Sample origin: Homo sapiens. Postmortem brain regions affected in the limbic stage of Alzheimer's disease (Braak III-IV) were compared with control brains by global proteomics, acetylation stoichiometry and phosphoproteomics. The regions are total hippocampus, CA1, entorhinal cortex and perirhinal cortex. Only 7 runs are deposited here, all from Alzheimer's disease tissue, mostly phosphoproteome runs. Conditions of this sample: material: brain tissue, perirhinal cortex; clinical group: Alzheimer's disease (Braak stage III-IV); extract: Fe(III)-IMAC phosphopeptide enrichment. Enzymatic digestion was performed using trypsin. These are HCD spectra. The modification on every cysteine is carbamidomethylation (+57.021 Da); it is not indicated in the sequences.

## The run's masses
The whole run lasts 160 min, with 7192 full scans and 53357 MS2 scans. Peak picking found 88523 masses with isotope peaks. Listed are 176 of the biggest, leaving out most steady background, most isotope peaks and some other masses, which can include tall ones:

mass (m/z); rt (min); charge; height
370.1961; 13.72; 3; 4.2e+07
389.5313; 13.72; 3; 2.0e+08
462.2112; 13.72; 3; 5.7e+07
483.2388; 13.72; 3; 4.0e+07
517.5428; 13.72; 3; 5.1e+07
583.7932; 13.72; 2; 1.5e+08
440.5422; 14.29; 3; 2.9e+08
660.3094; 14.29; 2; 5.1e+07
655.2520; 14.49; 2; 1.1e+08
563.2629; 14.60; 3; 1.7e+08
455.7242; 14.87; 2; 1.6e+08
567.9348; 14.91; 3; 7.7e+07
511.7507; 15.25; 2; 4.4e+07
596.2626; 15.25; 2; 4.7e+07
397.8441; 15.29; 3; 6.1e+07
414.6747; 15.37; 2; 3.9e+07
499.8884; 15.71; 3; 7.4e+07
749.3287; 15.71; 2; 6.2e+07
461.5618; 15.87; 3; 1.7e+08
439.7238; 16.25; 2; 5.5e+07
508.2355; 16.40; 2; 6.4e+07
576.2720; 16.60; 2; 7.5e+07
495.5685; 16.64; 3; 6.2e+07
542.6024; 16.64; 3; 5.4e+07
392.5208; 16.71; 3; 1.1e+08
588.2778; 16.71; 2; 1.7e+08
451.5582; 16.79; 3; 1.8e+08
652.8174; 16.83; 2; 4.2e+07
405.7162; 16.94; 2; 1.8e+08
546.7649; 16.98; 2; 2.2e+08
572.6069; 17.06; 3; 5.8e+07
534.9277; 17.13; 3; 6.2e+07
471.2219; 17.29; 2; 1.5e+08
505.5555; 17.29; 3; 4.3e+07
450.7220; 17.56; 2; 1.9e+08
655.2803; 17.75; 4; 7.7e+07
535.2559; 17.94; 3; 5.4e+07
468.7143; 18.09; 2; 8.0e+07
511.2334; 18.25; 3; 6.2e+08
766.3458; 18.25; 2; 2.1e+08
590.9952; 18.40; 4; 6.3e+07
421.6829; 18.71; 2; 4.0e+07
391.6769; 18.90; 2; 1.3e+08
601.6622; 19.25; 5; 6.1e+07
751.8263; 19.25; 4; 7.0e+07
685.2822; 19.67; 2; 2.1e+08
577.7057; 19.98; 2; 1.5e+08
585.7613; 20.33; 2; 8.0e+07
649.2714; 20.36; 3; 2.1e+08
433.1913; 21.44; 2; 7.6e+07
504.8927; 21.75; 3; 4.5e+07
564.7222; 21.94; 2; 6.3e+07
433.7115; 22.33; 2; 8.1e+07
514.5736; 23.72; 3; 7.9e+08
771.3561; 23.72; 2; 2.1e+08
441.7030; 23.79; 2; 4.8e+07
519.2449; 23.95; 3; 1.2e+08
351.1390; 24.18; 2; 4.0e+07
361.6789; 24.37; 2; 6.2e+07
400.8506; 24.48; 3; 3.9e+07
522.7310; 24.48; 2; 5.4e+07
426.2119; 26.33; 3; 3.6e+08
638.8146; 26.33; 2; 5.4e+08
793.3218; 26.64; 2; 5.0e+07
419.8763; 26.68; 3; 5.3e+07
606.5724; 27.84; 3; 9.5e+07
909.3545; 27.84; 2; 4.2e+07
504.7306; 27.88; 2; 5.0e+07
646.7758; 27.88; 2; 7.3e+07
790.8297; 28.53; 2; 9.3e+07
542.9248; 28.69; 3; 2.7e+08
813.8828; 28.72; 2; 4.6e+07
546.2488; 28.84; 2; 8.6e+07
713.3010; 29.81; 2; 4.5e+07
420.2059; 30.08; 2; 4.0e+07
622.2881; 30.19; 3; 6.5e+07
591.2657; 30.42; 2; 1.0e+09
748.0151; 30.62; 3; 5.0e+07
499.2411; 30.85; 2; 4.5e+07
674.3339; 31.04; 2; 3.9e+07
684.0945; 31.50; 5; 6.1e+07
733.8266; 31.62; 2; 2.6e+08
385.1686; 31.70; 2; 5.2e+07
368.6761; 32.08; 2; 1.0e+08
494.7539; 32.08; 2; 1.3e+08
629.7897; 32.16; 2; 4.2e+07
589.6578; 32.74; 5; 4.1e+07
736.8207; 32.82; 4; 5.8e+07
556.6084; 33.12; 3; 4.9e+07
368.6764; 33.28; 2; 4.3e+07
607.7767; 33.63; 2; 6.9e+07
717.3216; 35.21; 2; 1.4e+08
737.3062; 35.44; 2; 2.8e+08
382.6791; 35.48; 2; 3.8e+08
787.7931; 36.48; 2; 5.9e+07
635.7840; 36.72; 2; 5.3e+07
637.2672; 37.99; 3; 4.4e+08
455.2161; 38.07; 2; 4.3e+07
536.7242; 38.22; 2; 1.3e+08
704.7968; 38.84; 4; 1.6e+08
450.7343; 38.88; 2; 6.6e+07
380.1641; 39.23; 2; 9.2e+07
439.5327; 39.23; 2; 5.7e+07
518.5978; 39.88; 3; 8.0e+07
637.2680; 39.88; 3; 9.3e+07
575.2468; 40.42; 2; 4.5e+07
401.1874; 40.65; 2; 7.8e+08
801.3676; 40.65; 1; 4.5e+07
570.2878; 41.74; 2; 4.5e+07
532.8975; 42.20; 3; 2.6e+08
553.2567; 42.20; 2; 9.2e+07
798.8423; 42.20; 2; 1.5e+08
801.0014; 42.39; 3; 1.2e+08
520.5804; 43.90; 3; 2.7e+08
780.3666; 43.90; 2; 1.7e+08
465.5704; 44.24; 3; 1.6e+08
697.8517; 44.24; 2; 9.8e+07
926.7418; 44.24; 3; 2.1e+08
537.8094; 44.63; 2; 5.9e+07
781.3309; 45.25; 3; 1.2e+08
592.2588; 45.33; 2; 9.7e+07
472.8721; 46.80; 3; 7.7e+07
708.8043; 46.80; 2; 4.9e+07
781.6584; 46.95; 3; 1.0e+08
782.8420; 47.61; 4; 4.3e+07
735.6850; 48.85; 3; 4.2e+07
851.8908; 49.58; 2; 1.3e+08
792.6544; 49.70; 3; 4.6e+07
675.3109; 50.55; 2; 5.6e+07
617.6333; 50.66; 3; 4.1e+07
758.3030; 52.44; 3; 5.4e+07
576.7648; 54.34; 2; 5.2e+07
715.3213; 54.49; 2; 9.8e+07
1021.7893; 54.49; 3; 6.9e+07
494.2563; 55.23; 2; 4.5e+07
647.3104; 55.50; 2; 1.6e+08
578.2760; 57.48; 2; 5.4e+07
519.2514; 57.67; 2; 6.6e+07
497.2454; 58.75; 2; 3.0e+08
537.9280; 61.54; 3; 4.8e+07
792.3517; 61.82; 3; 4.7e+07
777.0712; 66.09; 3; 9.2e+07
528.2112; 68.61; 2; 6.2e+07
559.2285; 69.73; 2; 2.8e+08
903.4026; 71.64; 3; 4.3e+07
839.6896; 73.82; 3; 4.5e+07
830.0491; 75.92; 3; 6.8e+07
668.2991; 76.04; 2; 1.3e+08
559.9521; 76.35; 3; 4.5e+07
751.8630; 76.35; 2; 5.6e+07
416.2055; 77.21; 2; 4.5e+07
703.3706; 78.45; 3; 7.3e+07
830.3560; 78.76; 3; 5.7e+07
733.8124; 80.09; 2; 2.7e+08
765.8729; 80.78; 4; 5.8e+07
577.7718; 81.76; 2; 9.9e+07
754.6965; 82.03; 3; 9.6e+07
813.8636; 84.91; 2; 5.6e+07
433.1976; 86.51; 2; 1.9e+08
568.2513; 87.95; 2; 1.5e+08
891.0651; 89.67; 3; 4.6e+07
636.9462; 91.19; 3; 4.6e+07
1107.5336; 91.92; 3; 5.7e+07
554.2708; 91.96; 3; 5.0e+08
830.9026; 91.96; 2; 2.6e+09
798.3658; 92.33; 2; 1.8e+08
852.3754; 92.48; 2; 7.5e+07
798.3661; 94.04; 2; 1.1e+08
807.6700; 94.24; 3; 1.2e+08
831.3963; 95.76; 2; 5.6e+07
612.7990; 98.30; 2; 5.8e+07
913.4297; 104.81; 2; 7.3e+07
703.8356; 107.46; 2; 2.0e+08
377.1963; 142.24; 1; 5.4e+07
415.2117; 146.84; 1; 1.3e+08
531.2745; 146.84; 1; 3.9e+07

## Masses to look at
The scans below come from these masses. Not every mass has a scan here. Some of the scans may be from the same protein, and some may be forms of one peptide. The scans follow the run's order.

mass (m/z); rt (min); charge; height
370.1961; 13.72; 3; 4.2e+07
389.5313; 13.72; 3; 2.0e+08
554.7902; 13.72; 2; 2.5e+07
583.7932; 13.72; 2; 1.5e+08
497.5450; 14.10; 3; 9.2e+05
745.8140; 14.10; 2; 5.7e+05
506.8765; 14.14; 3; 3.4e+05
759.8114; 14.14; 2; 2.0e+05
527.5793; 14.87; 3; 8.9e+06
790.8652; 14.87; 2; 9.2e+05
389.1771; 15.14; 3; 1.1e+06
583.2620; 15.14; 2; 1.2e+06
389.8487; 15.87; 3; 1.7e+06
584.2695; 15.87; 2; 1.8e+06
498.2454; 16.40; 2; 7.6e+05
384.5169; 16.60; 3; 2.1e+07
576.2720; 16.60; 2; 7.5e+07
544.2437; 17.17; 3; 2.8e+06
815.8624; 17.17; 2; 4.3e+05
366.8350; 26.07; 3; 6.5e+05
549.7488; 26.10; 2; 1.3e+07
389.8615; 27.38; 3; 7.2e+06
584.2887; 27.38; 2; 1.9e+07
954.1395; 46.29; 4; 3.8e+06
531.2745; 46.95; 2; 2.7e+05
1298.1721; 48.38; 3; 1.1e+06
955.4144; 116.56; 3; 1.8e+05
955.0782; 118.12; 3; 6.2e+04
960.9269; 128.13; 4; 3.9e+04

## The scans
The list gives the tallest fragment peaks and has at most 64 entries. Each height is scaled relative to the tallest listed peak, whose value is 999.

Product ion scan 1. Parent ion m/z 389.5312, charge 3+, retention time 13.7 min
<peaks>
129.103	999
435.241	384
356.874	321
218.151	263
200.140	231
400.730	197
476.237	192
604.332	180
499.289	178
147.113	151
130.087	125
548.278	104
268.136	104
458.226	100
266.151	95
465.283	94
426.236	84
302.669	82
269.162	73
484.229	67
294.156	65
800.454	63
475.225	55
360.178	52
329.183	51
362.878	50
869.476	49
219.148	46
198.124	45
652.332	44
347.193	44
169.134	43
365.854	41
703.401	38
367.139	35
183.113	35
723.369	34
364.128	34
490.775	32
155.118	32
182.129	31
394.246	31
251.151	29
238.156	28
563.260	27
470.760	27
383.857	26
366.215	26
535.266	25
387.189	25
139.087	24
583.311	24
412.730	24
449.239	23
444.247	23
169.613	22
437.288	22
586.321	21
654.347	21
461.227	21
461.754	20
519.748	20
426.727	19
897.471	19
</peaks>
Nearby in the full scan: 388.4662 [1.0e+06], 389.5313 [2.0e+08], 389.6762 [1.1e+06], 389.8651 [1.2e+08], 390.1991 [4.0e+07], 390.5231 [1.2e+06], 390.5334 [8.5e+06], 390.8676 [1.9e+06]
What it could be:
1) AKS(ph)PVKEEAK: strong
Source protein: Neurofilament heavy polypeptide (NEFH, P12036)
Annotated peaks: 129.103 [y(1)-H2O+] | 130.087 [y(1)-NH3+] | 147.113 [y(1)+] | 182.129 [b(2)-H2O+] | 183.113 [b(2)-NH3+] | 200.140 [b(2)+] | 218.151 [y(2)+] | 269.162 [b(3)-H3PO4+] | 294.156 [y(5)-NH3++] | 302.669 [y(5)++] | 329.183 [y(3)-H2O+] | 347.193 [y(3)+] | 356.874 [prec-H3PO4+++] | 364.128 [S(ph)PV internal] | 365.854 [y(9)+++] | 366.215 [b(4)-H3PO4+] | 367.139 [b(3)+] | 383.857 [prec-NH3+++] | 387.189 [KEE internal] | 400.730 [y(7)++] | 426.236 [b(8)-H3PO4++] | 435.241 [y(8)-H3PO4++] | 458.226 [y(4)-H2O+] | 461.754 [b(9)-H3PO4++] | 465.283 [b(5)-H3PO4+] | 475.225 [b(8)++] | 476.237 [y(4)+] | 484.229 [y(8)++] | 499.289 [y(9)-H3PO4++] | 535.266 [a(5)+] | 548.278 [y(9)++] | 563.260 [b(5)+] | 583.311 [PVKEE internal] | 586.321 [y(5)-H2O+] | 604.332 [y(5)+] | 654.347 [PVKEEA internal] | 703.401 [y(6)+] | 800.454 [y(7)+] | 869.476 [y(8)-H3PO4+]

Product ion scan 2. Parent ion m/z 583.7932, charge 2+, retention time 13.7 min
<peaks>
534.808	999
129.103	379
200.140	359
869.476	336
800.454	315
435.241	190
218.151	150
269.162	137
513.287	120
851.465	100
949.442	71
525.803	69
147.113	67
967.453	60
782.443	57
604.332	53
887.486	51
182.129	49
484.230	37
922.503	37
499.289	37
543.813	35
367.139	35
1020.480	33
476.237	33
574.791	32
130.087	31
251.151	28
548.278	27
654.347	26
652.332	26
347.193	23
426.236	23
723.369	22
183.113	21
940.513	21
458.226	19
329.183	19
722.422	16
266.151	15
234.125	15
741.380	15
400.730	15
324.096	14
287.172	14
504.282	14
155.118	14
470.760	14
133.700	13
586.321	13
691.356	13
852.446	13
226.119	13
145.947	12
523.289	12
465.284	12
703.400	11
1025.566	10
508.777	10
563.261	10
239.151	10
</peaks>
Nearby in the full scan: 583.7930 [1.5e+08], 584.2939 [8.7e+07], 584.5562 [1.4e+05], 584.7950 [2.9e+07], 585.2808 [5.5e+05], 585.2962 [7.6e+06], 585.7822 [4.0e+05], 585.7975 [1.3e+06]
Same neutral mass as scan 1, in a different charge state and at about the same time. Recurring here: that scan's y(3)+, y(4)+, y(5)+, y(6)+, y(7)+, y(7)++, y(8)++ and y(9)++.
What it could be:
1) AKS(ph)PVKEEAK: strong
Source protein: Neurofilament heavy polypeptide (NEFH, P12036)
Annotated peaks: 129.103 [y(1)-H2O+] | 130.087 [y(1)-NH3+] | 147.113 [y(1)+] | 182.129 [b(2)-H2O+] | 183.113 [b(2)-NH3+] | 200.140 [b(2)+] | 218.151 [y(2)+] | 269.162 [b(3)-H3PO4+] | 329.183 [y(3)-H2O+] | 347.193 [y(3)+] | 367.139 [b(3)+] | 400.730 [y(7)++] | 426.236 [b(8)-H3PO4++] | 435.241 [y(8)-H3PO4++] | 458.226 [y(4)-H2O+] | 465.284 [b(5)-H3PO4+] | 476.237 [y(4)+] | 484.230 [y(8)++] | 499.289 [y(9)-H3PO4++] | 534.808 [prec-H3PO4++] | 548.278 [y(9)++] | 563.261 [b(5)+] | 574.791 [prec-H2O++] | 586.321 [y(5)-H2O+] | 604.332 [y(5)+] | 654.347 [PVKEEA internal] | 691.356 [b(6)+] | 703.400 [y(6)+] | 722.422 [b(7)-H3PO4+] | 782.443 [y(7)-H2O+] | 800.454 [y(7)+] | 851.465 [b(8)-H3PO4+] | 869.476 [y(8)-H3PO4+] | 922.503 [b(9)-H3PO4+] | 949.442 [b(8)+] | 967.453 [y(8)+] | 1020.480 [b(9)+]

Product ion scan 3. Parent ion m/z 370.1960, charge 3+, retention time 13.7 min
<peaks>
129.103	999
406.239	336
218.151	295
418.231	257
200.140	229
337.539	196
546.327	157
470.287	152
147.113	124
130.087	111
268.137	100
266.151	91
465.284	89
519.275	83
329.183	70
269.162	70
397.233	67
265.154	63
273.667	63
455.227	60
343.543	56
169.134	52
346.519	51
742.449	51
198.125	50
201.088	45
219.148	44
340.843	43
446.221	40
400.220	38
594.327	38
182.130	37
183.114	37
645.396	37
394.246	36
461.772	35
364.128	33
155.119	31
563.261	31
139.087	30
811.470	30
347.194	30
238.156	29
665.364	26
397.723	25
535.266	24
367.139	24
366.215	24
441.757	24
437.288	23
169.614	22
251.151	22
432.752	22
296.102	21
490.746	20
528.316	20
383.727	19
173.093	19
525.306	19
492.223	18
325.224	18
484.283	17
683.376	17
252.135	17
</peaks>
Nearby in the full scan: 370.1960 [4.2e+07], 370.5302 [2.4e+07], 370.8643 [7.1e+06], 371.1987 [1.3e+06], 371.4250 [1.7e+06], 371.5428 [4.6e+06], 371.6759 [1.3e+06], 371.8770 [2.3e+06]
What it could be:
1) AKS(ph)PVKAEAK: strong
Source protein: Neurofilament heavy polypeptide (NEFH, P12036)
Annotated peaks: 129.103 [y(1)-H2O+] | 130.087 [y(1)-NH3+] | 147.113 [y(1)+] | 173.093 [AE-CO internal] | 182.130 [b(2)-H2O+] | 183.114 [b(2)-NH3+] | 200.140 [b(2)+] | 201.088 [AE internal] | 218.151 [y(2)+] | 265.154 [y(5)-NH3++] | 269.162 [b(3)-H3PO4+] | 273.667 [y(5)++] | 296.102 [KS(ph) internal] | 325.224 [PVK internal] | 329.183 [y(3)-H2O+] | 337.539 [prec-H3PO4+++] | 346.519 [y(9)+++] | 347.194 [y(3)+] | 364.128 [S(ph)PV internal] | 366.215 [b(4)-H3PO4+] | 367.139 [b(3)+] | 397.233 [b(8)-H3PO4++] | 400.220 [y(4)-H2O+] | 406.239 [y(8)-H3PO4++] | 418.231 [y(4)+] | 432.752 [b(9)-H3PO4++] | 446.221 [b(8)++] | 455.227 [y(8)++] | 465.284 [b(5)-H3PO4+] | 470.287 [y(9)-H3PO4++] | 492.223 [KS(ph)PV internal] | 519.275 [y(9)++] | 525.306 [PVKAE internal] | 528.316 [y(5)-H2O+] | 535.266 [a(5)+] | 546.327 [y(5)+] | 563.261 [b(5)+] | 645.396 [y(6)+] | 742.449 [y(7)+] | 811.470 [y(8)-H3PO4+]

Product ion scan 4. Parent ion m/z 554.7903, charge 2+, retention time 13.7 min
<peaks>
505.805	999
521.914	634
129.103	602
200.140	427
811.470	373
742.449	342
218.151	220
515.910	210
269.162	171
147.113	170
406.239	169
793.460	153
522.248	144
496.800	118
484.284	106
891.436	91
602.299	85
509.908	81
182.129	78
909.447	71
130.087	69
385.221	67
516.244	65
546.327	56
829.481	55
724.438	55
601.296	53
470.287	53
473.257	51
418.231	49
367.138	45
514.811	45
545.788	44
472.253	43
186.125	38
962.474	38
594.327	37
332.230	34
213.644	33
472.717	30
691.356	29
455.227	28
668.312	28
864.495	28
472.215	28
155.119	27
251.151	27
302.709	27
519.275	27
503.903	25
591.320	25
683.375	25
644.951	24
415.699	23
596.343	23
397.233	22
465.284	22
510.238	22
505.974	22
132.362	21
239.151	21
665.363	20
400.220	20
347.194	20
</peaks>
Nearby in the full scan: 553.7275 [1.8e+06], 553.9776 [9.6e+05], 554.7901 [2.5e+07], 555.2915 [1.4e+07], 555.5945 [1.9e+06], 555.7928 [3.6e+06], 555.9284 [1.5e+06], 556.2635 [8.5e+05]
Same neutral mass as scan 3, at another charge and at about the same time. Shared peaks include that scan's y(1)+, y(2)+, y(3)+, y(4)+, y(5)+, y(7)+, y(8)++ and y(9)++.
What it could be:
1) AKS(ph)PVKAEAK: strong
Source protein: Neurofilament heavy polypeptide (NEFH, P12036)
Annotated peaks: 129.103 [y(1)-H2O+] | 130.087 [y(1)-NH3+] | 147.113 [y(1)+] | 182.129 [b(2)-H2O+] | 200.140 [b(2)+] | 218.151 [y(2)+] | 269.162 [b(3)-H3PO4+] | 347.194 [y(3)+] | 367.138 [b(3)+] | 397.233 [b(8)-H3PO4++] | 400.220 [y(4)-H2O+] | 406.239 [y(8)-H3PO4++] | 418.231 [y(4)+] | 455.227 [y(8)++] | 465.284 [b(5)-H3PO4+] | 470.287 [y(9)-H3PO4++] | 505.805 [prec-H3PO4++] | 519.275 [y(9)++] | 545.788 [prec-H2O++] | 546.327 [y(5)+] | 596.343 [PVKAEA internal] | 691.356 [b(6)+] | 724.438 [y(7)-H2O+] | 742.449 [y(7)+] | 793.460 [b(8)-H3PO4+] | 811.470 [y(8)-H3PO4+] | 864.495 [b(9)-H3PO4+] | 891.436 [b(8)+] | 909.447 [y(8)+] | 962.474 [b(9)+]

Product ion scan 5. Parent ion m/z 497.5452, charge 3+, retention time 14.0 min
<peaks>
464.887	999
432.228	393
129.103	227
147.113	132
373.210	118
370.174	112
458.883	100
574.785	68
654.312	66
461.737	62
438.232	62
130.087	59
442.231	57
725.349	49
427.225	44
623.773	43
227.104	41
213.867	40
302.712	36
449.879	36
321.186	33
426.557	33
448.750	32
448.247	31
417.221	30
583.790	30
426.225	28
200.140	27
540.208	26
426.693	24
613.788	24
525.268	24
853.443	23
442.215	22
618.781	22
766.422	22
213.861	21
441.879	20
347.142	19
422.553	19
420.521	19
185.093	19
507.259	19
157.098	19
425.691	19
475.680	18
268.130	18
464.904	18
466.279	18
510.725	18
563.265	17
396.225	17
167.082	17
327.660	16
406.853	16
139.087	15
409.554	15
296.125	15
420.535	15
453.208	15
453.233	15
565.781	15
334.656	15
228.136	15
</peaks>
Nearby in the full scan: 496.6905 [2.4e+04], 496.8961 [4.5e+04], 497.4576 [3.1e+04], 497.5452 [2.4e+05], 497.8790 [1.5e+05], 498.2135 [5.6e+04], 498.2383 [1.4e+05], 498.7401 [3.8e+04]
What it could be:
1) S(ph)PTKEEAKS(ph)PEK: very strong
Source protein: Neurofilament heavy polypeptide (NEFH, P12036)
Annotated peaks: 129.103 [y(1)-H2O+] | 130.087 [y(1)-NH3+] | 147.113 [y(1)+] | 167.082 [b(2)-H3PO4+] | 200.140 [AK internal] | 227.104 [PE internal] | 268.130 [b(3)-H3PO4+] | 321.186 [y(6)-H3PO4++] | 327.660 [b(6)-H3PO4++] | 334.656 [y(5)++] | 370.174 [y(6)++] | 373.210 [y(3)+] | 396.225 [b(4)-H3PO4+] | 425.691 [y(7)-H2O++] | 427.225 [b(8)-H3PO4++] | 441.879 [y(11)+++] | 442.215 [y(11)+++ iso1] | 442.231 [y(4)-H3PO4+] | 464.887 [prec-H3PO4+++] | 510.725 [b(9)-H3PO4++] | 525.268 [b(5)-H3PO4+] | 540.208 [y(4)+] | 563.265 [y(9)++] | 613.788 [y(10)++] | 623.773 [b(11)-H3PO4++] | 654.312 [b(6)-H3PO4+] | 725.349 [b(7)-H3PO4+] | 853.443 [b(8)-H3PO4+]

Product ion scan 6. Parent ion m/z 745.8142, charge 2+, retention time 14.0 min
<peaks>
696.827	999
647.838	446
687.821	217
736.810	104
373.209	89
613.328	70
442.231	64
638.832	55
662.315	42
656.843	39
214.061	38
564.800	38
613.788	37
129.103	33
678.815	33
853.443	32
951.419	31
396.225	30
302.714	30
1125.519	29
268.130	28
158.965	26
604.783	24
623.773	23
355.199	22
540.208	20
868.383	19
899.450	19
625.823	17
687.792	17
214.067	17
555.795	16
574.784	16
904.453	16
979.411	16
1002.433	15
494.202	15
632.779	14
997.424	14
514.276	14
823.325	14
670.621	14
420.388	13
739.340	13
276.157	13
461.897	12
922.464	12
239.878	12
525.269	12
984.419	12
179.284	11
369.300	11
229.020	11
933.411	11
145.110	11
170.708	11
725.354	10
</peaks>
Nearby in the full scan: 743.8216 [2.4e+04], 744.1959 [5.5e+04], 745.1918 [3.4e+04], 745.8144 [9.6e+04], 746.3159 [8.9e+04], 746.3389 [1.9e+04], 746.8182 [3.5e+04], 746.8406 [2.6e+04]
Same neutral mass as scan 5, in a different charge state and at about the same time. Recurring here: scan 5's y(3)+, y(4)+ and y(10)++.
What it could be:
1) S(ph)PTKEEAKS(ph)PEK: very strong
Source protein: Neurofilament heavy polypeptide (NEFH, P12036)
Annotated peaks: 129.103 [y(1)-H2O+] | 268.130 [b(3)-H3PO4+] | 276.157 [y(2)+] | 355.199 [y(3)-H2O+] | 373.209 [y(3)+] | 396.225 [b(4)-H3PO4+] | 442.231 [y(4)-H3PO4+] | 494.202 [b(4)+] | 514.276 [y(9)-H3PO4++] | 525.269 [b(5)-H3PO4+] | 540.208 [y(4)+] | 564.800 [y(10)-H3PO4++] | 604.783 [y(10)-H2O++] | 613.328 [y(11)-H3PO4++] | 613.788 [y(10)++] | 623.773 [b(11)-H3PO4++] | 662.315 [y(11)++] | 696.827 [prec-H3PO4++] | 725.354 [b(7)-H3PO4+] | 736.810 [prec-H2O++] | 739.340 [y(6)+] | 823.325 [b(7)+] | 853.443 [b(8)-H3PO4+] | 868.383 [y(7)+] | 899.450 [y(8)-H3PO4+] | 933.411 [b(8)-H2O+] | 951.419 [b(8)+] | 979.411 [y(8)-H2O+] | 997.424 [y(8)+] | 1125.519 [y(9)+]

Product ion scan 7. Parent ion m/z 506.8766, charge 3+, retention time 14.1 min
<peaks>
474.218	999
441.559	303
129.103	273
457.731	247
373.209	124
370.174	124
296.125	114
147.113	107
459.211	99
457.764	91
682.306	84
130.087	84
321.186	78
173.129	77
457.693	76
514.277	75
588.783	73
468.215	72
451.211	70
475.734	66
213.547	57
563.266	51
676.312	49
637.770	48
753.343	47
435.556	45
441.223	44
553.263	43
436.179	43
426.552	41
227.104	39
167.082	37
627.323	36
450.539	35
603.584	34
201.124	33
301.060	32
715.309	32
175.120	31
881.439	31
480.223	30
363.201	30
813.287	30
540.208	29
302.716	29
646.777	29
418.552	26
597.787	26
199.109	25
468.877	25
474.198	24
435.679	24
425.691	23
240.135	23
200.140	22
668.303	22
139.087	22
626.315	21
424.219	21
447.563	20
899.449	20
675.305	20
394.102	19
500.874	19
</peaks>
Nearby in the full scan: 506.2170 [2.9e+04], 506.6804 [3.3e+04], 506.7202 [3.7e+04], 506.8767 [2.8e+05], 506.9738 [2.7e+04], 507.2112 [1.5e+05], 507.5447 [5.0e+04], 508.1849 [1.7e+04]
What it could be:
1) S(ph)PEKEEAKS(ph)PEK: very strong
Source protein: Neurofilament heavy polypeptide (NEFH, P12036)
Annotated peaks: 129.103 [y(1)-H2O+] | 130.087 [y(1)-NH3+] | 147.113 [y(1)+] | 167.082 [b(2)-H3PO4+] | 199.109 [PE-CO internal] | 200.140 [AK internal] | 227.104 [PE internal] | 296.125 [b(3)-H3PO4+] | 321.186 [y(6)-H3PO4++] | 370.174 [y(6)++] | 373.209 [y(3)+] | 394.102 [b(3)+] | 424.219 [b(4)-H3PO4+] | 425.691 [y(7)-H2O++] | 441.223 [b(8)-H3PO4++] | 451.211 [y(11)+++] | 474.218 [prec-H3PO4+++] | 500.874 [prec-H2O+++] | 514.277 [y(9)-H3PO4++] | 540.208 [y(4)+] | 553.263 [b(5)-H3PO4+] | 563.266 [y(9)++] | 627.323 [y(11)-H3PO4++] | 637.770 [b(11)-H3PO4++] | 668.303 [y(5)+] | 676.312 [y(11)++] | 682.306 [b(6)-H3PO4+] | 753.343 [b(7)-H3PO4+] | 881.439 [b(8)-H3PO4+] | 899.449 [y(8)-H3PO4+]

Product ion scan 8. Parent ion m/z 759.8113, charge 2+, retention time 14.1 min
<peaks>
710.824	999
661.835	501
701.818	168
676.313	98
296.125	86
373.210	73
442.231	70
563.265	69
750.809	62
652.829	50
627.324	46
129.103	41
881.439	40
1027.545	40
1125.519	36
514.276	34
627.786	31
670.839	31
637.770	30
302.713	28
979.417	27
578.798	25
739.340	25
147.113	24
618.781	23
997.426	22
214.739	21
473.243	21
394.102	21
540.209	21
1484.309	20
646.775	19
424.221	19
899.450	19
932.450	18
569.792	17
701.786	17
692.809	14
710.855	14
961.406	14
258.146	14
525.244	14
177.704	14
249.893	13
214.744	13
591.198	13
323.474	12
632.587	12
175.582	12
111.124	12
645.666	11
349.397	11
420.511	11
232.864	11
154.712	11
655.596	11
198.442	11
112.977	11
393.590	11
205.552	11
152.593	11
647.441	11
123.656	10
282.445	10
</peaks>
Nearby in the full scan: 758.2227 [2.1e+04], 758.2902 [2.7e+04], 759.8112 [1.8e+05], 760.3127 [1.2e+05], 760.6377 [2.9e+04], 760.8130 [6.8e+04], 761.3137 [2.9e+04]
Same neutral mass as scan 7, at another charge and at about the same time. Shared peaks include that scan's b(3)+, y(1)+, y(3)+, y(4)+, y(9)++ and y(11)++.
What it could be:
1) S(ph)PEKEEAKS(ph)PEK: very strong
Source protein: Neurofilament heavy polypeptide (NEFH, P12036)
Annotated peaks: 129.103 [y(1)-H2O+] | 147.113 [y(1)+] | 258.146 [y(2)-H2O+] | 296.125 [b(3)-H3PO4+] | 373.210 [y(3)+] | 394.102 [b(3)+] | 424.221 [b(4)-H3PO4+] | 442.231 [y(4)-H3PO4+] | 514.276 [y(9)-H3PO4++] | 540.209 [y(4)+] | 563.265 [y(9)++] | 578.798 [y(10)-H3PO4++] | 618.781 [y(10)-H2O++] | 627.324 [y(11)-H3PO4++] | 627.786 [y(10)++] | 637.770 [b(11)-H3PO4++] | 676.313 [y(11)++] | 710.824 [prec-H3PO4++] | 739.340 [y(6)+] | 750.809 [prec-H2O++] | 881.439 [b(8)-H3PO4+] | 899.450 [y(8)-H3PO4+] | 961.406 [b(8)-H2O+] | 979.417 [b(8)+] | 997.426 [y(8)+] | 1027.545 [y(9)-H3PO4+] | 1125.519 [y(9)+]

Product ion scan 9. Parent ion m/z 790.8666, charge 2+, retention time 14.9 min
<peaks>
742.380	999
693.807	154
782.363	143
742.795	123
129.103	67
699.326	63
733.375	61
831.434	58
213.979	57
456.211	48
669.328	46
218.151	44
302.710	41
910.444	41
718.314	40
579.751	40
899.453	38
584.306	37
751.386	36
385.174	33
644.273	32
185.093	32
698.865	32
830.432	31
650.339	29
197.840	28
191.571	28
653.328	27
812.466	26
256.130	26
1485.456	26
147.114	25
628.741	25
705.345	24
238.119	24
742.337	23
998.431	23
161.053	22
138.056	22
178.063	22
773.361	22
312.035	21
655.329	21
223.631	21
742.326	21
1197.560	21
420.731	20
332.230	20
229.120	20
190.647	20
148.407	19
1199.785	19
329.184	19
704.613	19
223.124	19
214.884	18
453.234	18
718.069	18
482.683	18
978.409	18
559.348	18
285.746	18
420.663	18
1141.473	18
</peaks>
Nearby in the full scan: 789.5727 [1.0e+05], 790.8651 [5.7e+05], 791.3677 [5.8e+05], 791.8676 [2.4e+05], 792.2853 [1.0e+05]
What it could be:
1) SPAEAKS(ph)PEKEEAK: very strong
Source protein: Neurofilament heavy polypeptide (NEFH, P12036)
Annotated peaks: 129.103 [y(1)-H2O+] | 147.114 [y(1)+] | 185.093 [b(2)+] | 218.151 [y(2)+] | 238.119 [b(3)-H2O+] | 256.130 [b(3)+] | 329.184 [y(3)-H2O+] | 385.174 [b(4)+] | 456.211 [b(5)+] | 584.306 [b(6)+] | 653.328 [b(7)-H3PO4+] | 733.375 [y(6)+] | 830.432 [y(7)+] | 899.453 [y(8)-H3PO4+]

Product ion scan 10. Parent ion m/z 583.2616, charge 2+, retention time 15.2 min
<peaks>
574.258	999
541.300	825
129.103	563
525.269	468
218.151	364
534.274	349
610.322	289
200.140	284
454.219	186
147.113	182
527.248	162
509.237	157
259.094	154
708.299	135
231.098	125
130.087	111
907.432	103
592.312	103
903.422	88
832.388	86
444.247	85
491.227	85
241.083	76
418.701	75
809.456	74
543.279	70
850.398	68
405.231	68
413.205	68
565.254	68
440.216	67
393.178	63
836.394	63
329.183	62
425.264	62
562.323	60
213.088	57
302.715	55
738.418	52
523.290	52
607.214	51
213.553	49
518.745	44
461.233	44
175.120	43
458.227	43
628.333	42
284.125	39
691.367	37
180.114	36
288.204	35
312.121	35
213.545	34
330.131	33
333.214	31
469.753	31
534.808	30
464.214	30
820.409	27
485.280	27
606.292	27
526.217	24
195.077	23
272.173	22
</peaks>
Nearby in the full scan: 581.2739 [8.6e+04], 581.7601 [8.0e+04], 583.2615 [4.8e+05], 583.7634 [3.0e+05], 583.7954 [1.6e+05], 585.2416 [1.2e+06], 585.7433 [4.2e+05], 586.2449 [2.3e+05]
What it could be:
1) EEAKS(ph)PPEAK: very strong
Source protein: Neurofilament heavy polypeptide (NEFH, P12036)
Annotated peaks: 129.103 [y(1)-H2O+] | 130.087 [y(1)-NH3+] | 147.113 [y(1)+] | 200.140 [y(2)-H2O+] | 218.151 [y(2)+] | 231.098 [a(2)+] | 241.083 [b(2)-H2O+] | 259.094 [b(2)+] | 312.121 [b(3)-H2O+] | 329.183 [y(3)-H2O+] | 330.131 [b(3)+] | 405.231 [y(8)-H3PO4++] | 418.701 [y(7)++] | 440.216 [b(4)-H2O+] | 444.247 [y(4)+] | 454.219 [y(8)++] | 458.227 [b(4)+] | 469.753 [y(9)-H3PO4++] | 518.745 [y(9)++] | 523.290 [y(5)-H2O+] | 527.248 [b(5)-H3PO4+] | 534.274 [prec-H3PO4++] | 541.300 [y(5)+] | 574.258 [prec-H2O++] | 607.214 [b(5)-H2O+] | 610.322 [y(6)-H3PO4+] | 708.299 [y(6)+] | 738.418 [y(7)-H3PO4+] | 809.456 [y(8)-H3PO4+] | 836.394 [y(7)+] | 850.398 [b(8)-H3PO4+] | 907.432 [y(8)+]

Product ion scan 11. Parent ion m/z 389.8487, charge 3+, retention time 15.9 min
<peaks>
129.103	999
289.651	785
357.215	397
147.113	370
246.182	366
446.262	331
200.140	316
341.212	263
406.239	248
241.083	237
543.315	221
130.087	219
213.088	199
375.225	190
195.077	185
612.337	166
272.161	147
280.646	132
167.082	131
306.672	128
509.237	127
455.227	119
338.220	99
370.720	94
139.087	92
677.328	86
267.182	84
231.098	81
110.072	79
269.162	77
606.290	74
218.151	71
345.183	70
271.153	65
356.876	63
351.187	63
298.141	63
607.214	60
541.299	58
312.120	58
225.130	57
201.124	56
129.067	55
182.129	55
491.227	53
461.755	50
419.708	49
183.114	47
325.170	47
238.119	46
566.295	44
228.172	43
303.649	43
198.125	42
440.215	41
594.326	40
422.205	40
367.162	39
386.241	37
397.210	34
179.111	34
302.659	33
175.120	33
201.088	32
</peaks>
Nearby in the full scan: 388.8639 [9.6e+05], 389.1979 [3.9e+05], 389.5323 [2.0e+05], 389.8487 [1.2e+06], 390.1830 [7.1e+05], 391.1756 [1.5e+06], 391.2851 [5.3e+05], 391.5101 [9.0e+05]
What it could be:
1) EEAKS(ph)PAEVK: very strong
Source protein: Neurofilament heavy polypeptide (NEFH, P12036)
Annotated peaks: 129.103 [y(1)-H2O+] | 130.087 [y(1)-NH3+] | 147.113 [y(1)+] | 179.111 [y(3)-H2O++] | 200.140 [AK internal] | 201.088 [EA internal] | 228.172 [y(2)-H2O+] | 231.098 [a(2)+] | 241.083 [b(2)-H2O+] | 246.182 [y(2)+] | 272.161 [y(5)++] | 298.141 [PAE internal] | 306.672 [y(6)-H3PO4++] | 312.120 [b(3)-H2O+] | 357.215 [y(3)-H2O+] | 370.720 [y(7)-H3PO4++] | 375.225 [y(3)+] | 397.210 [PAEV internal] | 406.239 [y(8)-H3PO4++] | 419.708 [y(7)++] | 440.215 [b(4)-H2O+] | 446.262 [y(4)+] | 455.227 [y(8)++] | 543.315 [y(5)+] | 607.214 [b(5)-H2O+] | 612.337 [y(6)-H3PO4+]

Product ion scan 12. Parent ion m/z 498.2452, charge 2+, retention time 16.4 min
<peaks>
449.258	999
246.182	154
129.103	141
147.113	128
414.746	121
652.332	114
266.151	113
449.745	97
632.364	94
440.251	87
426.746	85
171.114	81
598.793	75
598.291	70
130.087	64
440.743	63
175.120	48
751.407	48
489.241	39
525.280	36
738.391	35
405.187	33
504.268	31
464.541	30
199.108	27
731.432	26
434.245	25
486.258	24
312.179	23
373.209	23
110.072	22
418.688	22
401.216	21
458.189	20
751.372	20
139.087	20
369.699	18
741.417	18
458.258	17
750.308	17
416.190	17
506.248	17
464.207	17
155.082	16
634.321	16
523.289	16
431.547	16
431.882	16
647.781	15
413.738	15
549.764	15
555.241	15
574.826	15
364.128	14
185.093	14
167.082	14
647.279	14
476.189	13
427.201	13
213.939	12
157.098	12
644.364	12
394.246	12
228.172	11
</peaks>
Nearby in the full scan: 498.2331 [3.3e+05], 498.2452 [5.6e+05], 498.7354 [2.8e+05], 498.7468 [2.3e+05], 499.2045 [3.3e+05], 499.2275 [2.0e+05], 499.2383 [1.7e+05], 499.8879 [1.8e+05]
What it could be:
1) S(ph)PVKEEVK: very strong
Source protein: Neurofilament heavy polypeptide (NEFH, P12036)
Annotated peaks: 129.103 [y(1)-H2O+] | 130.087 [y(1)-NH3+] | 147.113 [y(1)+] | 167.082 [b(2)-H3PO4+] | 228.172 [y(2)-H2O+] | 246.182 [y(2)+] | 266.151 [b(3)-H3PO4+] | 364.128 [b(3)+] | 394.246 [b(4)-H3PO4+] | 414.746 [y(7)++] | 416.190 [b(7)-H2O++] | 449.258 [prec-H3PO4++] | 486.258 [y(4)-H2O+] | 489.241 [prec-H2O++] | 504.268 [y(4)+] | 523.289 [b(5)-H3PO4+] | 632.364 [y(5)+] | 652.332 [b(6)-H3PO4+] | 731.432 [y(6)+] | 750.308 [b(6)+] | 751.407 [b(7)-H3PO4+]

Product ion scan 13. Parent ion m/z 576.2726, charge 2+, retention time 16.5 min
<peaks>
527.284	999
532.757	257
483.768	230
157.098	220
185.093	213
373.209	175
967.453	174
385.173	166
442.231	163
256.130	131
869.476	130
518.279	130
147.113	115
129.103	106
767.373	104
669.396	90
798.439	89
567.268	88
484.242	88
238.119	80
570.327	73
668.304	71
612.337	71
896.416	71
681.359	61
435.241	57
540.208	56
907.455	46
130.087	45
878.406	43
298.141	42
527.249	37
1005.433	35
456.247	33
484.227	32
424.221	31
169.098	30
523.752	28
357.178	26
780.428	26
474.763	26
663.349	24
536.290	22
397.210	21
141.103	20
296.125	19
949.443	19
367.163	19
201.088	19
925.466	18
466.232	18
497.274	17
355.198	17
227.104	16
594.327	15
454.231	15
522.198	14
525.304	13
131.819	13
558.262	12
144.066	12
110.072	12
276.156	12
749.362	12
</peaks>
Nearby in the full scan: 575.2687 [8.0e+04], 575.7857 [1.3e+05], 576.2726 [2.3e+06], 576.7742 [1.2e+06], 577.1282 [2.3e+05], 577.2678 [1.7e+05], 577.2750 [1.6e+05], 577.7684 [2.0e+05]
What it could be:
1) SPAEVKS(ph)PEK: very strong
Source protein: Neurofilament heavy polypeptide (NEFH, P12036)
Annotated peaks: 129.103 [y(1)-H2O+] | 130.087 [y(1)-NH3+] | 141.103 [PA-CO internal] | 147.113 [y(1)+] | 157.098 [a(2)+] | 169.098 [PA internal] | 185.093 [b(2)+] | 201.088 [AE internal] | 227.104 [PE internal] | 238.119 [b(3)-H2O+] | 256.130 [b(3)+] | 276.156 [y(2)+] | 298.141 [PAE internal] | 355.198 [y(3)-H2O+] | 357.178 [a(4)+] | 367.163 [b(4)-H2O+] | 373.209 [y(3)+] | 385.173 [b(4)+] | 397.210 [PAEV internal] | 435.241 [y(8)-H3PO4++] | 442.231 [y(4)-H3PO4+] | 454.231 [b(9)-H3PO4++] | 456.247 [a(5)+] | 466.232 [b(5)-H2O+] | 483.768 [y(9)-H3PO4++] | 484.227 [y(8)++] | 484.242 [b(5)+] | 522.198 [y(4)-H2O+] | 523.752 [y(9)-H2O++] | 525.304 [PAEVK internal] | 527.284 [prec-H3PO4++] | 532.757 [y(9)++] | 540.208 [y(4)+] | 567.268 [prec-H2O++] | 570.327 [y(5)-H3PO4+] | 594.327 [b(6)-H2O+] | 612.337 [b(6)+] | 668.304 [y(5)+] | 669.396 [y(6)-H3PO4+] | 681.359 [b(7)-H3PO4+] | 749.362 [y(6)-H2O+] | 767.373 [y(6)+] | 798.439 [y(7)-H3PO4+] | 869.476 [y(8)-H3PO4+] | 878.406 [y(7)-H2O+] | 896.416 [y(7)+] | 907.455 [b(9)-H3PO4+] | 949.443 [y(8)-H2O+] | 967.453 [y(8)+] | 1005.433 [b(9)+]

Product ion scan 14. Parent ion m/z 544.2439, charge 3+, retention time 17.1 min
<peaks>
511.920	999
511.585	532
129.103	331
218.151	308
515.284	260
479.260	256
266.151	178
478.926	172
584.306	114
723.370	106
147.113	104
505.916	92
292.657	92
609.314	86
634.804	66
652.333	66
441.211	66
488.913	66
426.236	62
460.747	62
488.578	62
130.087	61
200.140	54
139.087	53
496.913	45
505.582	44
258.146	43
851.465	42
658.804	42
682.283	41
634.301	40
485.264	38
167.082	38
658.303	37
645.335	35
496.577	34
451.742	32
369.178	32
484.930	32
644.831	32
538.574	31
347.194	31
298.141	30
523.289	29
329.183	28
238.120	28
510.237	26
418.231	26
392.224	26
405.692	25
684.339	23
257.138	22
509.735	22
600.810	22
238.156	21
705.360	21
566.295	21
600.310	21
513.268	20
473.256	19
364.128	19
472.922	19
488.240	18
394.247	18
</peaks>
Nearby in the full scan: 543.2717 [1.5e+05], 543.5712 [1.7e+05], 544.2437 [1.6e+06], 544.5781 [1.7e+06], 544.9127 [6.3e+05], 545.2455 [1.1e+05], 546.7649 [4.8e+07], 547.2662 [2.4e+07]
What it could be:
1) S(ph)PVKEEAKS(ph)PAEAK: very strong
Source protein: Neurofilament heavy polypeptide (NEFH, P12036)
Annotated peaks: 129.103 [y(1)-H2O+] | 130.087 [y(1)-NH3+] | 147.113 [y(1)+] | 167.082 [b(2)-H3PO4+] | 200.140 [y(2)-H2O+] | 218.151 [y(2)+] | 258.146 [y(5)++] | 266.151 [b(3)-H3PO4+] | 292.657 [y(6)-H3PO4++] | 298.141 [PAE internal] | 329.183 [y(3)-H2O+] | 347.194 [y(3)+] | 364.128 [b(3)+] | 369.178 [PAEA internal] | 392.224 [y(8)-H3PO4++] | 394.247 [b(4)-H3PO4+] | 405.692 [y(7)++] | 418.231 [y(4)+] | 426.236 [b(8)-H3PO4++] | 441.211 [y(8)++] | 488.578 [y(13)+++] | 488.913 [y(13)+++ iso1] | 509.735 [b(9)-H3PO4++] | 510.237 [b(9)-H3PO4++ iso1] | 511.585 [prec-H3PO4+++] | 515.284 [y(5)+] | 523.289 [b(5)-H3PO4+] | 584.306 [y(6)-H3PO4+] | 634.301 [y(11)++] | 652.333 [b(6)-H3PO4+] | 658.303 [b(12)-H3PO4++] | 658.804 [b(12)-H3PO4++ iso1] | 682.283 [y(6)+] | 723.370 [b(7)-H3PO4+] | 851.465 [b(8)-H3PO4+]

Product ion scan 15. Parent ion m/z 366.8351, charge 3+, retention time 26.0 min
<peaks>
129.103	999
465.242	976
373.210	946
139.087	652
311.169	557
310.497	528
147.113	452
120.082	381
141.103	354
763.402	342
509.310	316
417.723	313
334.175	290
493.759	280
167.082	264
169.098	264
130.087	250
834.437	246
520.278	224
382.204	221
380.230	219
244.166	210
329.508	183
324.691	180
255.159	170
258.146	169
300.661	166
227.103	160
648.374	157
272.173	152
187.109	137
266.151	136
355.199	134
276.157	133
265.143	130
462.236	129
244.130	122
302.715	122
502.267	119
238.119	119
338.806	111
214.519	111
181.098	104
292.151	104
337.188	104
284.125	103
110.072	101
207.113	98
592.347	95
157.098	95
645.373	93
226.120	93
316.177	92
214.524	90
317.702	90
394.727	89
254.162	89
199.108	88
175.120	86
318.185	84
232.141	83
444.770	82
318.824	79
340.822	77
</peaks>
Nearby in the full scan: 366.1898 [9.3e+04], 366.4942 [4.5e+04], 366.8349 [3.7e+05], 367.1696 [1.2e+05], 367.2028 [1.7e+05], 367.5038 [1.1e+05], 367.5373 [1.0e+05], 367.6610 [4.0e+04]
What it could be:
1) S(ph)PADKFPEK: very strong
Source protein: Neurofilament heavy polypeptide (NEFH, P12036)
Annotated peaks: 120.082 [immonium F] | 129.103 [y(1)-H2O+] | 130.087 [y(1)-NH3+] | 147.113 [y(1)+] | 167.082 [b(2)-H3PO4+] | 187.109 [y(3)++] | 238.119 [b(3)-H3PO4+] | 258.146 [y(2)-H2O+] | 276.157 [y(2)+] | 284.125 [PAD internal] | 311.169 [y(8)+++] | 316.177 [y(5)-NH3++] | 324.691 [y(5)++] | 334.175 [prec-H3PO4+++] | 355.199 [y(3)-H2O+] | 373.210 [y(3)+] | 382.204 [y(6)++] | 417.723 [y(7)++] | 462.236 [ADKF internal] | 502.267 [y(4)-H2O+] | 520.278 [y(4)+] | 648.374 [y(5)+] | 763.402 [y(6)+] | 834.437 [y(7)+]

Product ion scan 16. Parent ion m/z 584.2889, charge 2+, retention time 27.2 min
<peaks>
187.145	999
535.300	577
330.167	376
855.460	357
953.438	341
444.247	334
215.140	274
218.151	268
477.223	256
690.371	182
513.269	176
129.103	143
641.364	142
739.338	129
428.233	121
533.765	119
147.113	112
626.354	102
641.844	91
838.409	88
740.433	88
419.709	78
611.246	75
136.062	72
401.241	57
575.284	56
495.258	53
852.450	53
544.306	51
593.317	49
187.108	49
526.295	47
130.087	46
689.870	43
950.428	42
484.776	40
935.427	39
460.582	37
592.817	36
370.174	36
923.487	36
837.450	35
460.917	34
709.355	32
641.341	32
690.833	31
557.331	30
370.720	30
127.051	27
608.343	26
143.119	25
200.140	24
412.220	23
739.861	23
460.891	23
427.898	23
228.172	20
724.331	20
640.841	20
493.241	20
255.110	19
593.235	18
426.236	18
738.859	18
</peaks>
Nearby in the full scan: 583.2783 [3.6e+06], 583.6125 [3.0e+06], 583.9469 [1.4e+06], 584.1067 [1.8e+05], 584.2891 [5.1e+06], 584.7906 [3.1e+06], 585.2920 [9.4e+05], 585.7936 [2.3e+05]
What it could be:
1) TLDVKS(ph)PEAK: very strong
Source protein: Neurofilament heavy polypeptide (NEFH, P12036)
Annotated peaks: 129.103 [y(1)-H2O+] | 130.087 [y(1)-NH3+] | 147.113 [y(1)+] | 187.145 [a(2)+] | 200.140 [y(2)-H2O+] | 215.140 [b(2)+] | 218.151 [y(2)+] | 228.172 [VK internal] | 330.167 [b(3)+] | 370.174 [y(6)++] | 370.720 [y(7)-H3PO4++] | 419.709 [y(7)++] | 426.236 [y(4)-H2O+] | 428.233 [y(8)-H3PO4++] | 444.247 [y(4)+] | 477.223 [y(8)++] | 484.776 [y(9)-H3PO4++] | 513.269 [y(5)-H3PO4+] | 533.765 [y(9)++] | 535.300 [prec-H3PO4++] | 557.331 [b(5)+] | 575.284 [prec-H2O++] | 593.235 [y(5)-H2O+] | 611.246 [y(5)+] | 626.354 [b(6)-H3PO4+] | 641.364 [y(6)-H3PO4+] | 724.331 [b(6)+] | 739.338 [y(6)+] | 740.433 [y(7)-H3PO4+] | 838.409 [y(7)+] | 852.450 [b(8)-H3PO4+] | 855.460 [y(8)-H3PO4+] | 923.487 [b(9)-H3PO4+] | 935.427 [y(8)-H2O+] | 950.428 [b(8)+] | 953.438 [y(8)+]

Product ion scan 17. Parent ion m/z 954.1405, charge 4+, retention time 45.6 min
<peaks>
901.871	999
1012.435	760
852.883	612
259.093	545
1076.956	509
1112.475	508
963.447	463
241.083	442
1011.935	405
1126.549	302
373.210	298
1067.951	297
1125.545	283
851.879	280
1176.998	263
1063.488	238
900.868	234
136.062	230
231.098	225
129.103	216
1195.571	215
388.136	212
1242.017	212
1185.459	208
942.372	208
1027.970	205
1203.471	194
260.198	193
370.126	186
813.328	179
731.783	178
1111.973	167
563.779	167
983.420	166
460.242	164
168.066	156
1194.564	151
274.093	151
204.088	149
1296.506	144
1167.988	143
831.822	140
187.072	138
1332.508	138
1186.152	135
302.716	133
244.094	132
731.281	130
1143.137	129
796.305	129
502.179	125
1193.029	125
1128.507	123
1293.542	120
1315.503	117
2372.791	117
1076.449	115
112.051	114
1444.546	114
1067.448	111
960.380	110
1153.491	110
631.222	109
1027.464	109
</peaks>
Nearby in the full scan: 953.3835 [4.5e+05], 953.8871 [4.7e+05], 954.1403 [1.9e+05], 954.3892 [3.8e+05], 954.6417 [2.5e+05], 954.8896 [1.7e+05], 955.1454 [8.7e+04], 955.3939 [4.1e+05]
What it could be:
1) EEEGKEEEGGEEEEAEGGEEETKS(ph)PPAEEAASPEK picked at isotope +1: strong
Source protein: Neurofilament heavy polypeptide (NEFH, P12036)
Annotated peaks: 129.103 [y(1)-H2O+] | 231.098 [a(2)+] | 241.083 [b(2)-H2O+] | 244.094 [EGG internal] | 259.093 [b(2)+] | 370.126 [b(3)-H2O+] | 373.210 [y(3)+] | 388.136 [b(3)+] | 460.242 [y(4)+] | 731.281 [b(13)++] | 731.783 [b(13)++ iso1] | 813.328 [b(7)-H2O+] | 942.372 [b(8)-H2O+] | 960.380 [b(8)+] | 983.420 [y(18)++] | 1011.935 [y(19)++] | 1012.435 [y(19)++ iso1] | 1027.464 [y(20)-H3PO4++] | 1027.970 [y(20)-H3PO4++ iso1] | 1067.448 [y(20)-H2O++] | 1067.951 [y(20)-NH3++] | 1076.449 [y(20)++] | 1076.956 [y(20)++ iso1] | 1111.973 [y(21)++] | 1112.475 [y(21)++ iso1] | 1125.545 [y(11)+] | 1126.549 [y(11)+ iso1] | 1167.988 [y(22)-NH3++] | 1185.459 [b(11)-H2O+] | 1194.564 [y(12)-H3PO4+] | 1195.571 [y(12)-H3PO4+ iso1] | 1203.471 [b(11)+] | 1332.508 [b(12)+]

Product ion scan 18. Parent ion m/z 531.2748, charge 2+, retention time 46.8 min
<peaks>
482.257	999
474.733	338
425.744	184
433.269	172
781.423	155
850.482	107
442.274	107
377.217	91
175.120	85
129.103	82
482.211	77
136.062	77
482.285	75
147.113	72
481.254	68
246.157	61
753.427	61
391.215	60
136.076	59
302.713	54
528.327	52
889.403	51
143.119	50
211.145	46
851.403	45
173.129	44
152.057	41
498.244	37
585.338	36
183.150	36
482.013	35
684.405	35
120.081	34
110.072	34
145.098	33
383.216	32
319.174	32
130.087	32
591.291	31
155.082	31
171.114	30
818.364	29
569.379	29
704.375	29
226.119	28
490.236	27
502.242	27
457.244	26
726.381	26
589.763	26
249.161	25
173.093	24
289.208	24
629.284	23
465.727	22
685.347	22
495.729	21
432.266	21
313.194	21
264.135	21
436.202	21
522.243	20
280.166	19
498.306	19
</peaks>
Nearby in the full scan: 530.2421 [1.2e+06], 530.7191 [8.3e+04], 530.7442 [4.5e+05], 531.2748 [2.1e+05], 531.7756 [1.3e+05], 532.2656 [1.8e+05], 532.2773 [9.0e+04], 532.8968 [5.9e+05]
What it could be:
1) IPS(ph)VSTHIK: very strong
Source protein: Neurofilament heavy polypeptide (NEFH, P12036)
Annotated peaks: 110.072 [immonium H] | 129.103 [y(1)-H2O+] | 130.087 [y(1)-NH3+] | 147.113 [y(1)+] | 183.150 [a(2)+] | 211.145 [b(2)+] | 280.166 [b(3)-H3PO4+] | 377.217 [y(7)-H3PO4++] | 425.744 [y(8)-H3PO4++] | 465.727 [y(8)-H2O++] | 474.733 [y(8)++] | 482.285 [prec-H3PO4++] | 498.306 [y(4)+] | 585.338 [y(5)+] | 684.405 [y(6)+] | 704.375 [b(7)-H3PO4+] | 753.427 [y(7)-H3PO4+] | 850.482 [y(8)-H3PO4+] | 851.403 [y(7)+]

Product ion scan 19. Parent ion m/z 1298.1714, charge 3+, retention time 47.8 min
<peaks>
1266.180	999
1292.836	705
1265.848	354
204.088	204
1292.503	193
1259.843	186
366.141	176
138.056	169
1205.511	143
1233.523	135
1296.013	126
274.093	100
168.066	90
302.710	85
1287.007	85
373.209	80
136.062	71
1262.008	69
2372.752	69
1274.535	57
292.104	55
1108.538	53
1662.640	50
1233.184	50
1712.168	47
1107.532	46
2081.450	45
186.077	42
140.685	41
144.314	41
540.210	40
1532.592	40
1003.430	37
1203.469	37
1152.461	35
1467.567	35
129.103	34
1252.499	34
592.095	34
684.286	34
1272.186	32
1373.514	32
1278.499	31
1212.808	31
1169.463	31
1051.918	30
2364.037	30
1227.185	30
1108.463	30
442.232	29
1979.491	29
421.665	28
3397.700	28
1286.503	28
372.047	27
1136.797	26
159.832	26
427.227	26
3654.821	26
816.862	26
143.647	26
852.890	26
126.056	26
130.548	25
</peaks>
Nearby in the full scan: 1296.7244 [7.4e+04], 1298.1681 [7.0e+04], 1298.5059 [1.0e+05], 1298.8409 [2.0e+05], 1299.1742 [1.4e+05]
What it could be:
1) EEEGKEEEGGEEEEAEGGEEETKS(ph)PPAEEAAS(ph)PEK: weak
Source protein: Neurofilament heavy polypeptide (NEFH, P12036), if the peptide is right
Annotated peaks: 129.103 [y(1)-H2O+] | 373.209 [y(3)+] | 442.232 [y(4)-H3PO4+] | 540.210 [y(4)+] | 684.286 [b(6)-H2O+] | 816.862 [y(15)-H3PO4++] | 1051.918 [y(19)++] | 1107.532 [y(11)-H3PO4+] | 1108.463 [y(10)+] | 1108.538 [y(11)-H3PO4+ iso1] | 1203.469 [b(11)+] | 1205.511 [y(11)+] | 1252.499 [b(23)-NH3++] | 1274.535 [y(12)-H3PO4+] | 1292.503 [prec-NH3+++] | 1292.836 [prec-NH3+++ iso1] | 1532.592 [b(28)-H2O++]

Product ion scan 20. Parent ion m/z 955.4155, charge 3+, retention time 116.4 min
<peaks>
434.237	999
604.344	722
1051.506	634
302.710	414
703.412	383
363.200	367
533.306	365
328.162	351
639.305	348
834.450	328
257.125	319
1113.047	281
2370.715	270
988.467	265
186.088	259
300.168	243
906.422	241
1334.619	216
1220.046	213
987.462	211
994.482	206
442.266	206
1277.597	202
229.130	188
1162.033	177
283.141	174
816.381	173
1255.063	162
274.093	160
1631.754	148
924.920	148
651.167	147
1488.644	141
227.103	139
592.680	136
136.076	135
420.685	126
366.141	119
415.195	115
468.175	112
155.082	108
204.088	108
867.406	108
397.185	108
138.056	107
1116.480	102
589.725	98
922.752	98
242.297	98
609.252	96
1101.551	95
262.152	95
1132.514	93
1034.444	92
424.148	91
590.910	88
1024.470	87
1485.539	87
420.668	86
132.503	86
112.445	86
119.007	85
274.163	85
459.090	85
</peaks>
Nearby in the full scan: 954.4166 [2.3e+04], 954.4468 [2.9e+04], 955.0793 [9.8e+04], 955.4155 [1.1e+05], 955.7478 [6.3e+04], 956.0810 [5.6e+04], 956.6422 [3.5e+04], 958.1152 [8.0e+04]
What it could be:
1) GAGAASS(ph)TDSLDTLSN(deam)GPEGCMVAVATSR picked at isotope +1: moderate
Source protein: Neurofilament heavy polypeptide (NEFH, P12036), if the peptide is right
Annotated peaks: 155.082 [GP internal] | 186.088 [b(3)+] | 227.103 [PE internal] | 229.130 [a(4)+] | 257.125 [b(4)+] | 262.152 [y(2)+] | 300.168 [a(5)+] | 328.162 [b(5)+] | 363.200 [y(3)+] | 397.185 [b(6)-H2O+] | 415.195 [b(6)+] | 434.237 [y(4)+] | 533.306 [y(5)+] | 604.344 [y(6)+] | 639.305 [y(12)++] | 703.412 [y(7)+] | 816.381 [y(16)-H2O++] | 834.450 [y(8)+] | 867.406 [y(17)-NH3++] | 924.920 [y(18)-NH3++] | 994.482 [y(9)+] | 1024.470 [y(20)-H2O++] | 1051.506 [y(10)+] | 1116.480 [b(13)-H3PO4+] | 1132.514 [y(22)-H2O++] | 1255.063 [y(25)-H3PO4++] | 1277.597 [y(12)+] | 1334.619 [y(13)+] | 1488.644 [b(17)-H3PO4+] | 1631.754 [y(16)-H2O+]

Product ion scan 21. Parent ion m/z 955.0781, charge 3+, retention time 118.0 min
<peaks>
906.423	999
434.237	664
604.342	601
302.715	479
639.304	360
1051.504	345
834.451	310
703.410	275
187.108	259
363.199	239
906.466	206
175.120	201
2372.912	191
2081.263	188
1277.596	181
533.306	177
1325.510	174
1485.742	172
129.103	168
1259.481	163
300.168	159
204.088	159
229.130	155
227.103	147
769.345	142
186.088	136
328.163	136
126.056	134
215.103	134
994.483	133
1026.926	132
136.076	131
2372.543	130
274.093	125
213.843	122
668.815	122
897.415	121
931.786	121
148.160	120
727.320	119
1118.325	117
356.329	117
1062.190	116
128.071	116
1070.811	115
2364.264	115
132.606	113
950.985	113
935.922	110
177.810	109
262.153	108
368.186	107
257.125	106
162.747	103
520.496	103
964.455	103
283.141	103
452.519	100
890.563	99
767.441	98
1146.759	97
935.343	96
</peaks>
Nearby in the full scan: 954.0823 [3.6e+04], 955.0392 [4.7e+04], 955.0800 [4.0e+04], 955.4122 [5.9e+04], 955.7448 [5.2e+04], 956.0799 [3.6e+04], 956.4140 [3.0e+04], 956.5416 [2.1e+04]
What it could be:
1) GAGAAS(ph)STDSLDTLSN(deam)GPEGCMVAVATSR: strong
Source protein: Neurofilament heavy polypeptide (NEFH, P12036)
Annotated peaks: 175.120 [y(1)+] | 186.088 [b(3)+] | 229.130 [a(4)+] | 257.125 [b(4)+] | 262.153 [y(2)+] | 300.168 [a(5)+] | 328.163 [b(5)+] | 363.199 [y(3)+] | 434.237 [y(4)+] | 533.306 [y(5)+] | 604.342 [y(6)+] | 639.304 [y(12)++] | 703.410 [y(7)+] | 834.451 [y(8)+] | 994.483 [y(9)+] | 1051.504 [y(10)+] | 1277.596 [y(12)+]

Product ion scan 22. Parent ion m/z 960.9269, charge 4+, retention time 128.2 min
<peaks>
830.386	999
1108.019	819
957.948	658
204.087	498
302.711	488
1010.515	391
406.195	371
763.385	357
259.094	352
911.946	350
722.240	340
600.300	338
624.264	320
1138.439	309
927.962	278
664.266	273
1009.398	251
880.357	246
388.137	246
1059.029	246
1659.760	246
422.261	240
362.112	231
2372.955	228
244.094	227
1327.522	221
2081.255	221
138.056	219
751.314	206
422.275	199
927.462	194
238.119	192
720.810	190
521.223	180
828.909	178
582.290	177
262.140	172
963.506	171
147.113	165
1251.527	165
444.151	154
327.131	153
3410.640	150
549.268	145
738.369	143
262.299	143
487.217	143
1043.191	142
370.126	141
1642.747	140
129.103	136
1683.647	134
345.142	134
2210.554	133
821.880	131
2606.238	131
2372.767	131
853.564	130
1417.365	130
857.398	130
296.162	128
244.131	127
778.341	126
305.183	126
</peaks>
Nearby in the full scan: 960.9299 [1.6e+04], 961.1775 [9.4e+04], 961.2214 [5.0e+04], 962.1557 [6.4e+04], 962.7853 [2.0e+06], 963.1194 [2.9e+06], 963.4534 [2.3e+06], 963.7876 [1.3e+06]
What it could be:
1) EGES(ph)PAAGPPPQELVEEEPSAPPTLLEEETEDGSDK: strong
Source protein: Proline-, glutamic acid- and leucine-rich protein 1 (PELP1, Q8IZL8)
Annotated peaks: 129.103 [y(1)-H2O+] | 147.113 [y(1)+] | 244.131 [y(2)-H2O+] | 262.140 [y(2)+] | 296.162 [PPT internal] | 370.126 [EEE-H2O internal] | 388.137 [EEE internal] | 406.195 [y(4)+] | 521.223 [y(5)+] | 549.268 [PPPQE internal] | 624.264 [b(7)-H3PO4+] | 722.240 [b(7)+] | 751.314 [y(7)+] | 778.341 [b(9)-H3PO4+] | 821.880 [y(15)-NH3++] | 830.386 [y(15)++] | 857.398 [y(16)-NH3++] | 880.357 [y(8)+] | 957.948 [y(18)++] | 1009.398 [y(9)+] | 1138.439 [y(10)+] | 1251.527 [y(11)+] | 1327.522 [b(13)+] | 1642.747 [y(15)-NH3+] | 1659.760 [y(15)+]

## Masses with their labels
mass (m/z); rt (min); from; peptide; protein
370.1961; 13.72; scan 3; AKS(ph)PVKAEAK; NEFH
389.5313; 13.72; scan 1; AKS(ph)PVKEEAK; NEFH
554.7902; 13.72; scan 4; AKS(ph)PVKAEAK; NEFH
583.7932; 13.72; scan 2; AKS(ph)PVKEEAK; NEFH
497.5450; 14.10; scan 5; S(ph)PTKEEAKS(ph)PEK; NEFH
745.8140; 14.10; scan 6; S(ph)PTKEEAKS(ph)PEK; NEFH
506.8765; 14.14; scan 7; S(ph)PEKEEAKS(ph)PEK; NEFH
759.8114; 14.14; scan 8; S(ph)PEKEEAKS(ph)PEK; NEFH
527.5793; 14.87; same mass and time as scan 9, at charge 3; SPAEAKS(ph)PEKEEAK; NEFH
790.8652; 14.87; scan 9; SPAEAKS(ph)PEKEEAK; NEFH
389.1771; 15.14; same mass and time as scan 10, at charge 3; EEAKS(ph)PPEAK; NEFH
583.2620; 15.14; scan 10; EEAKS(ph)PPEAK; NEFH
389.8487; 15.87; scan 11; EEAKS(ph)PAEVK; NEFH
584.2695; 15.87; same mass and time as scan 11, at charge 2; EEAKS(ph)PAEVK; NEFH
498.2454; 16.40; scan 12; S(ph)PVKEEVK; NEFH
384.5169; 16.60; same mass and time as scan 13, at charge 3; SPAEVKS(ph)PEK; NEFH
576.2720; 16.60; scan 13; SPAEVKS(ph)PEK; NEFH
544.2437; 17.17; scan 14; S(ph)PVKEEAKS(ph)PAEAK; NEFH
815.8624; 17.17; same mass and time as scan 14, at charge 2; S(ph)PVKEEAKS(ph)PAEAK; NEFH
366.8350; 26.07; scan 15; S(ph)PADKFPEK; NEFH
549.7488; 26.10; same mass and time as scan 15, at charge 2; S(ph)PADKFPEK; NEFH
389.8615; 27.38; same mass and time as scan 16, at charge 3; TLDVKS(ph)PEAK; NEFH
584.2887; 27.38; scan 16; TLDVKS(ph)PEAK; NEFH
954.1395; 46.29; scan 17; EEEGKEEEGGEEEEAEGGEEETKS(ph)PPAEEAASPEK picked at isotope +1; NEFH
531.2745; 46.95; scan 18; IPS(ph)VSTHIK; NEFH
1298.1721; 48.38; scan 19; EEEGKEEEGGEEEEAEGGEEETKS(ph)PPAEEAAS(ph)PEK (uncertain); NEFH, if the peptide is right
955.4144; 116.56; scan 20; GAGAASS(ph)TDSLDTLSN(deam)GPEGCMVAVATSR picked at isotope +1 (uncertain); NEFH, if the peptide is right
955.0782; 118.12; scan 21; GAGAAS(ph)STDSLDTLSN(deam)GPEGCMVAVATSR; NEFH
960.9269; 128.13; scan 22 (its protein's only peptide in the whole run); EGES(ph)PAAGPPPQELVEEEPSAPPTLLEEETEDGSDK; PELP1 (rests on one peptide)

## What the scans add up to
- Scans 1, 2, 3, 4, 5, 6, 7, 8, 9, 10, 11, 12, 13, 14, 15, 16, 17, 18 and 21: 15 peptides of Neurofilament heavy polypeptide (NEFH, P12036). These scans cover residues 67-95, 429-437, 480-514, 516-549, 556-565, 640-651, 654-675, 758-767, 776-784 and 787-794 of its 1020 residues. Scans 19 and 20 may belong here too.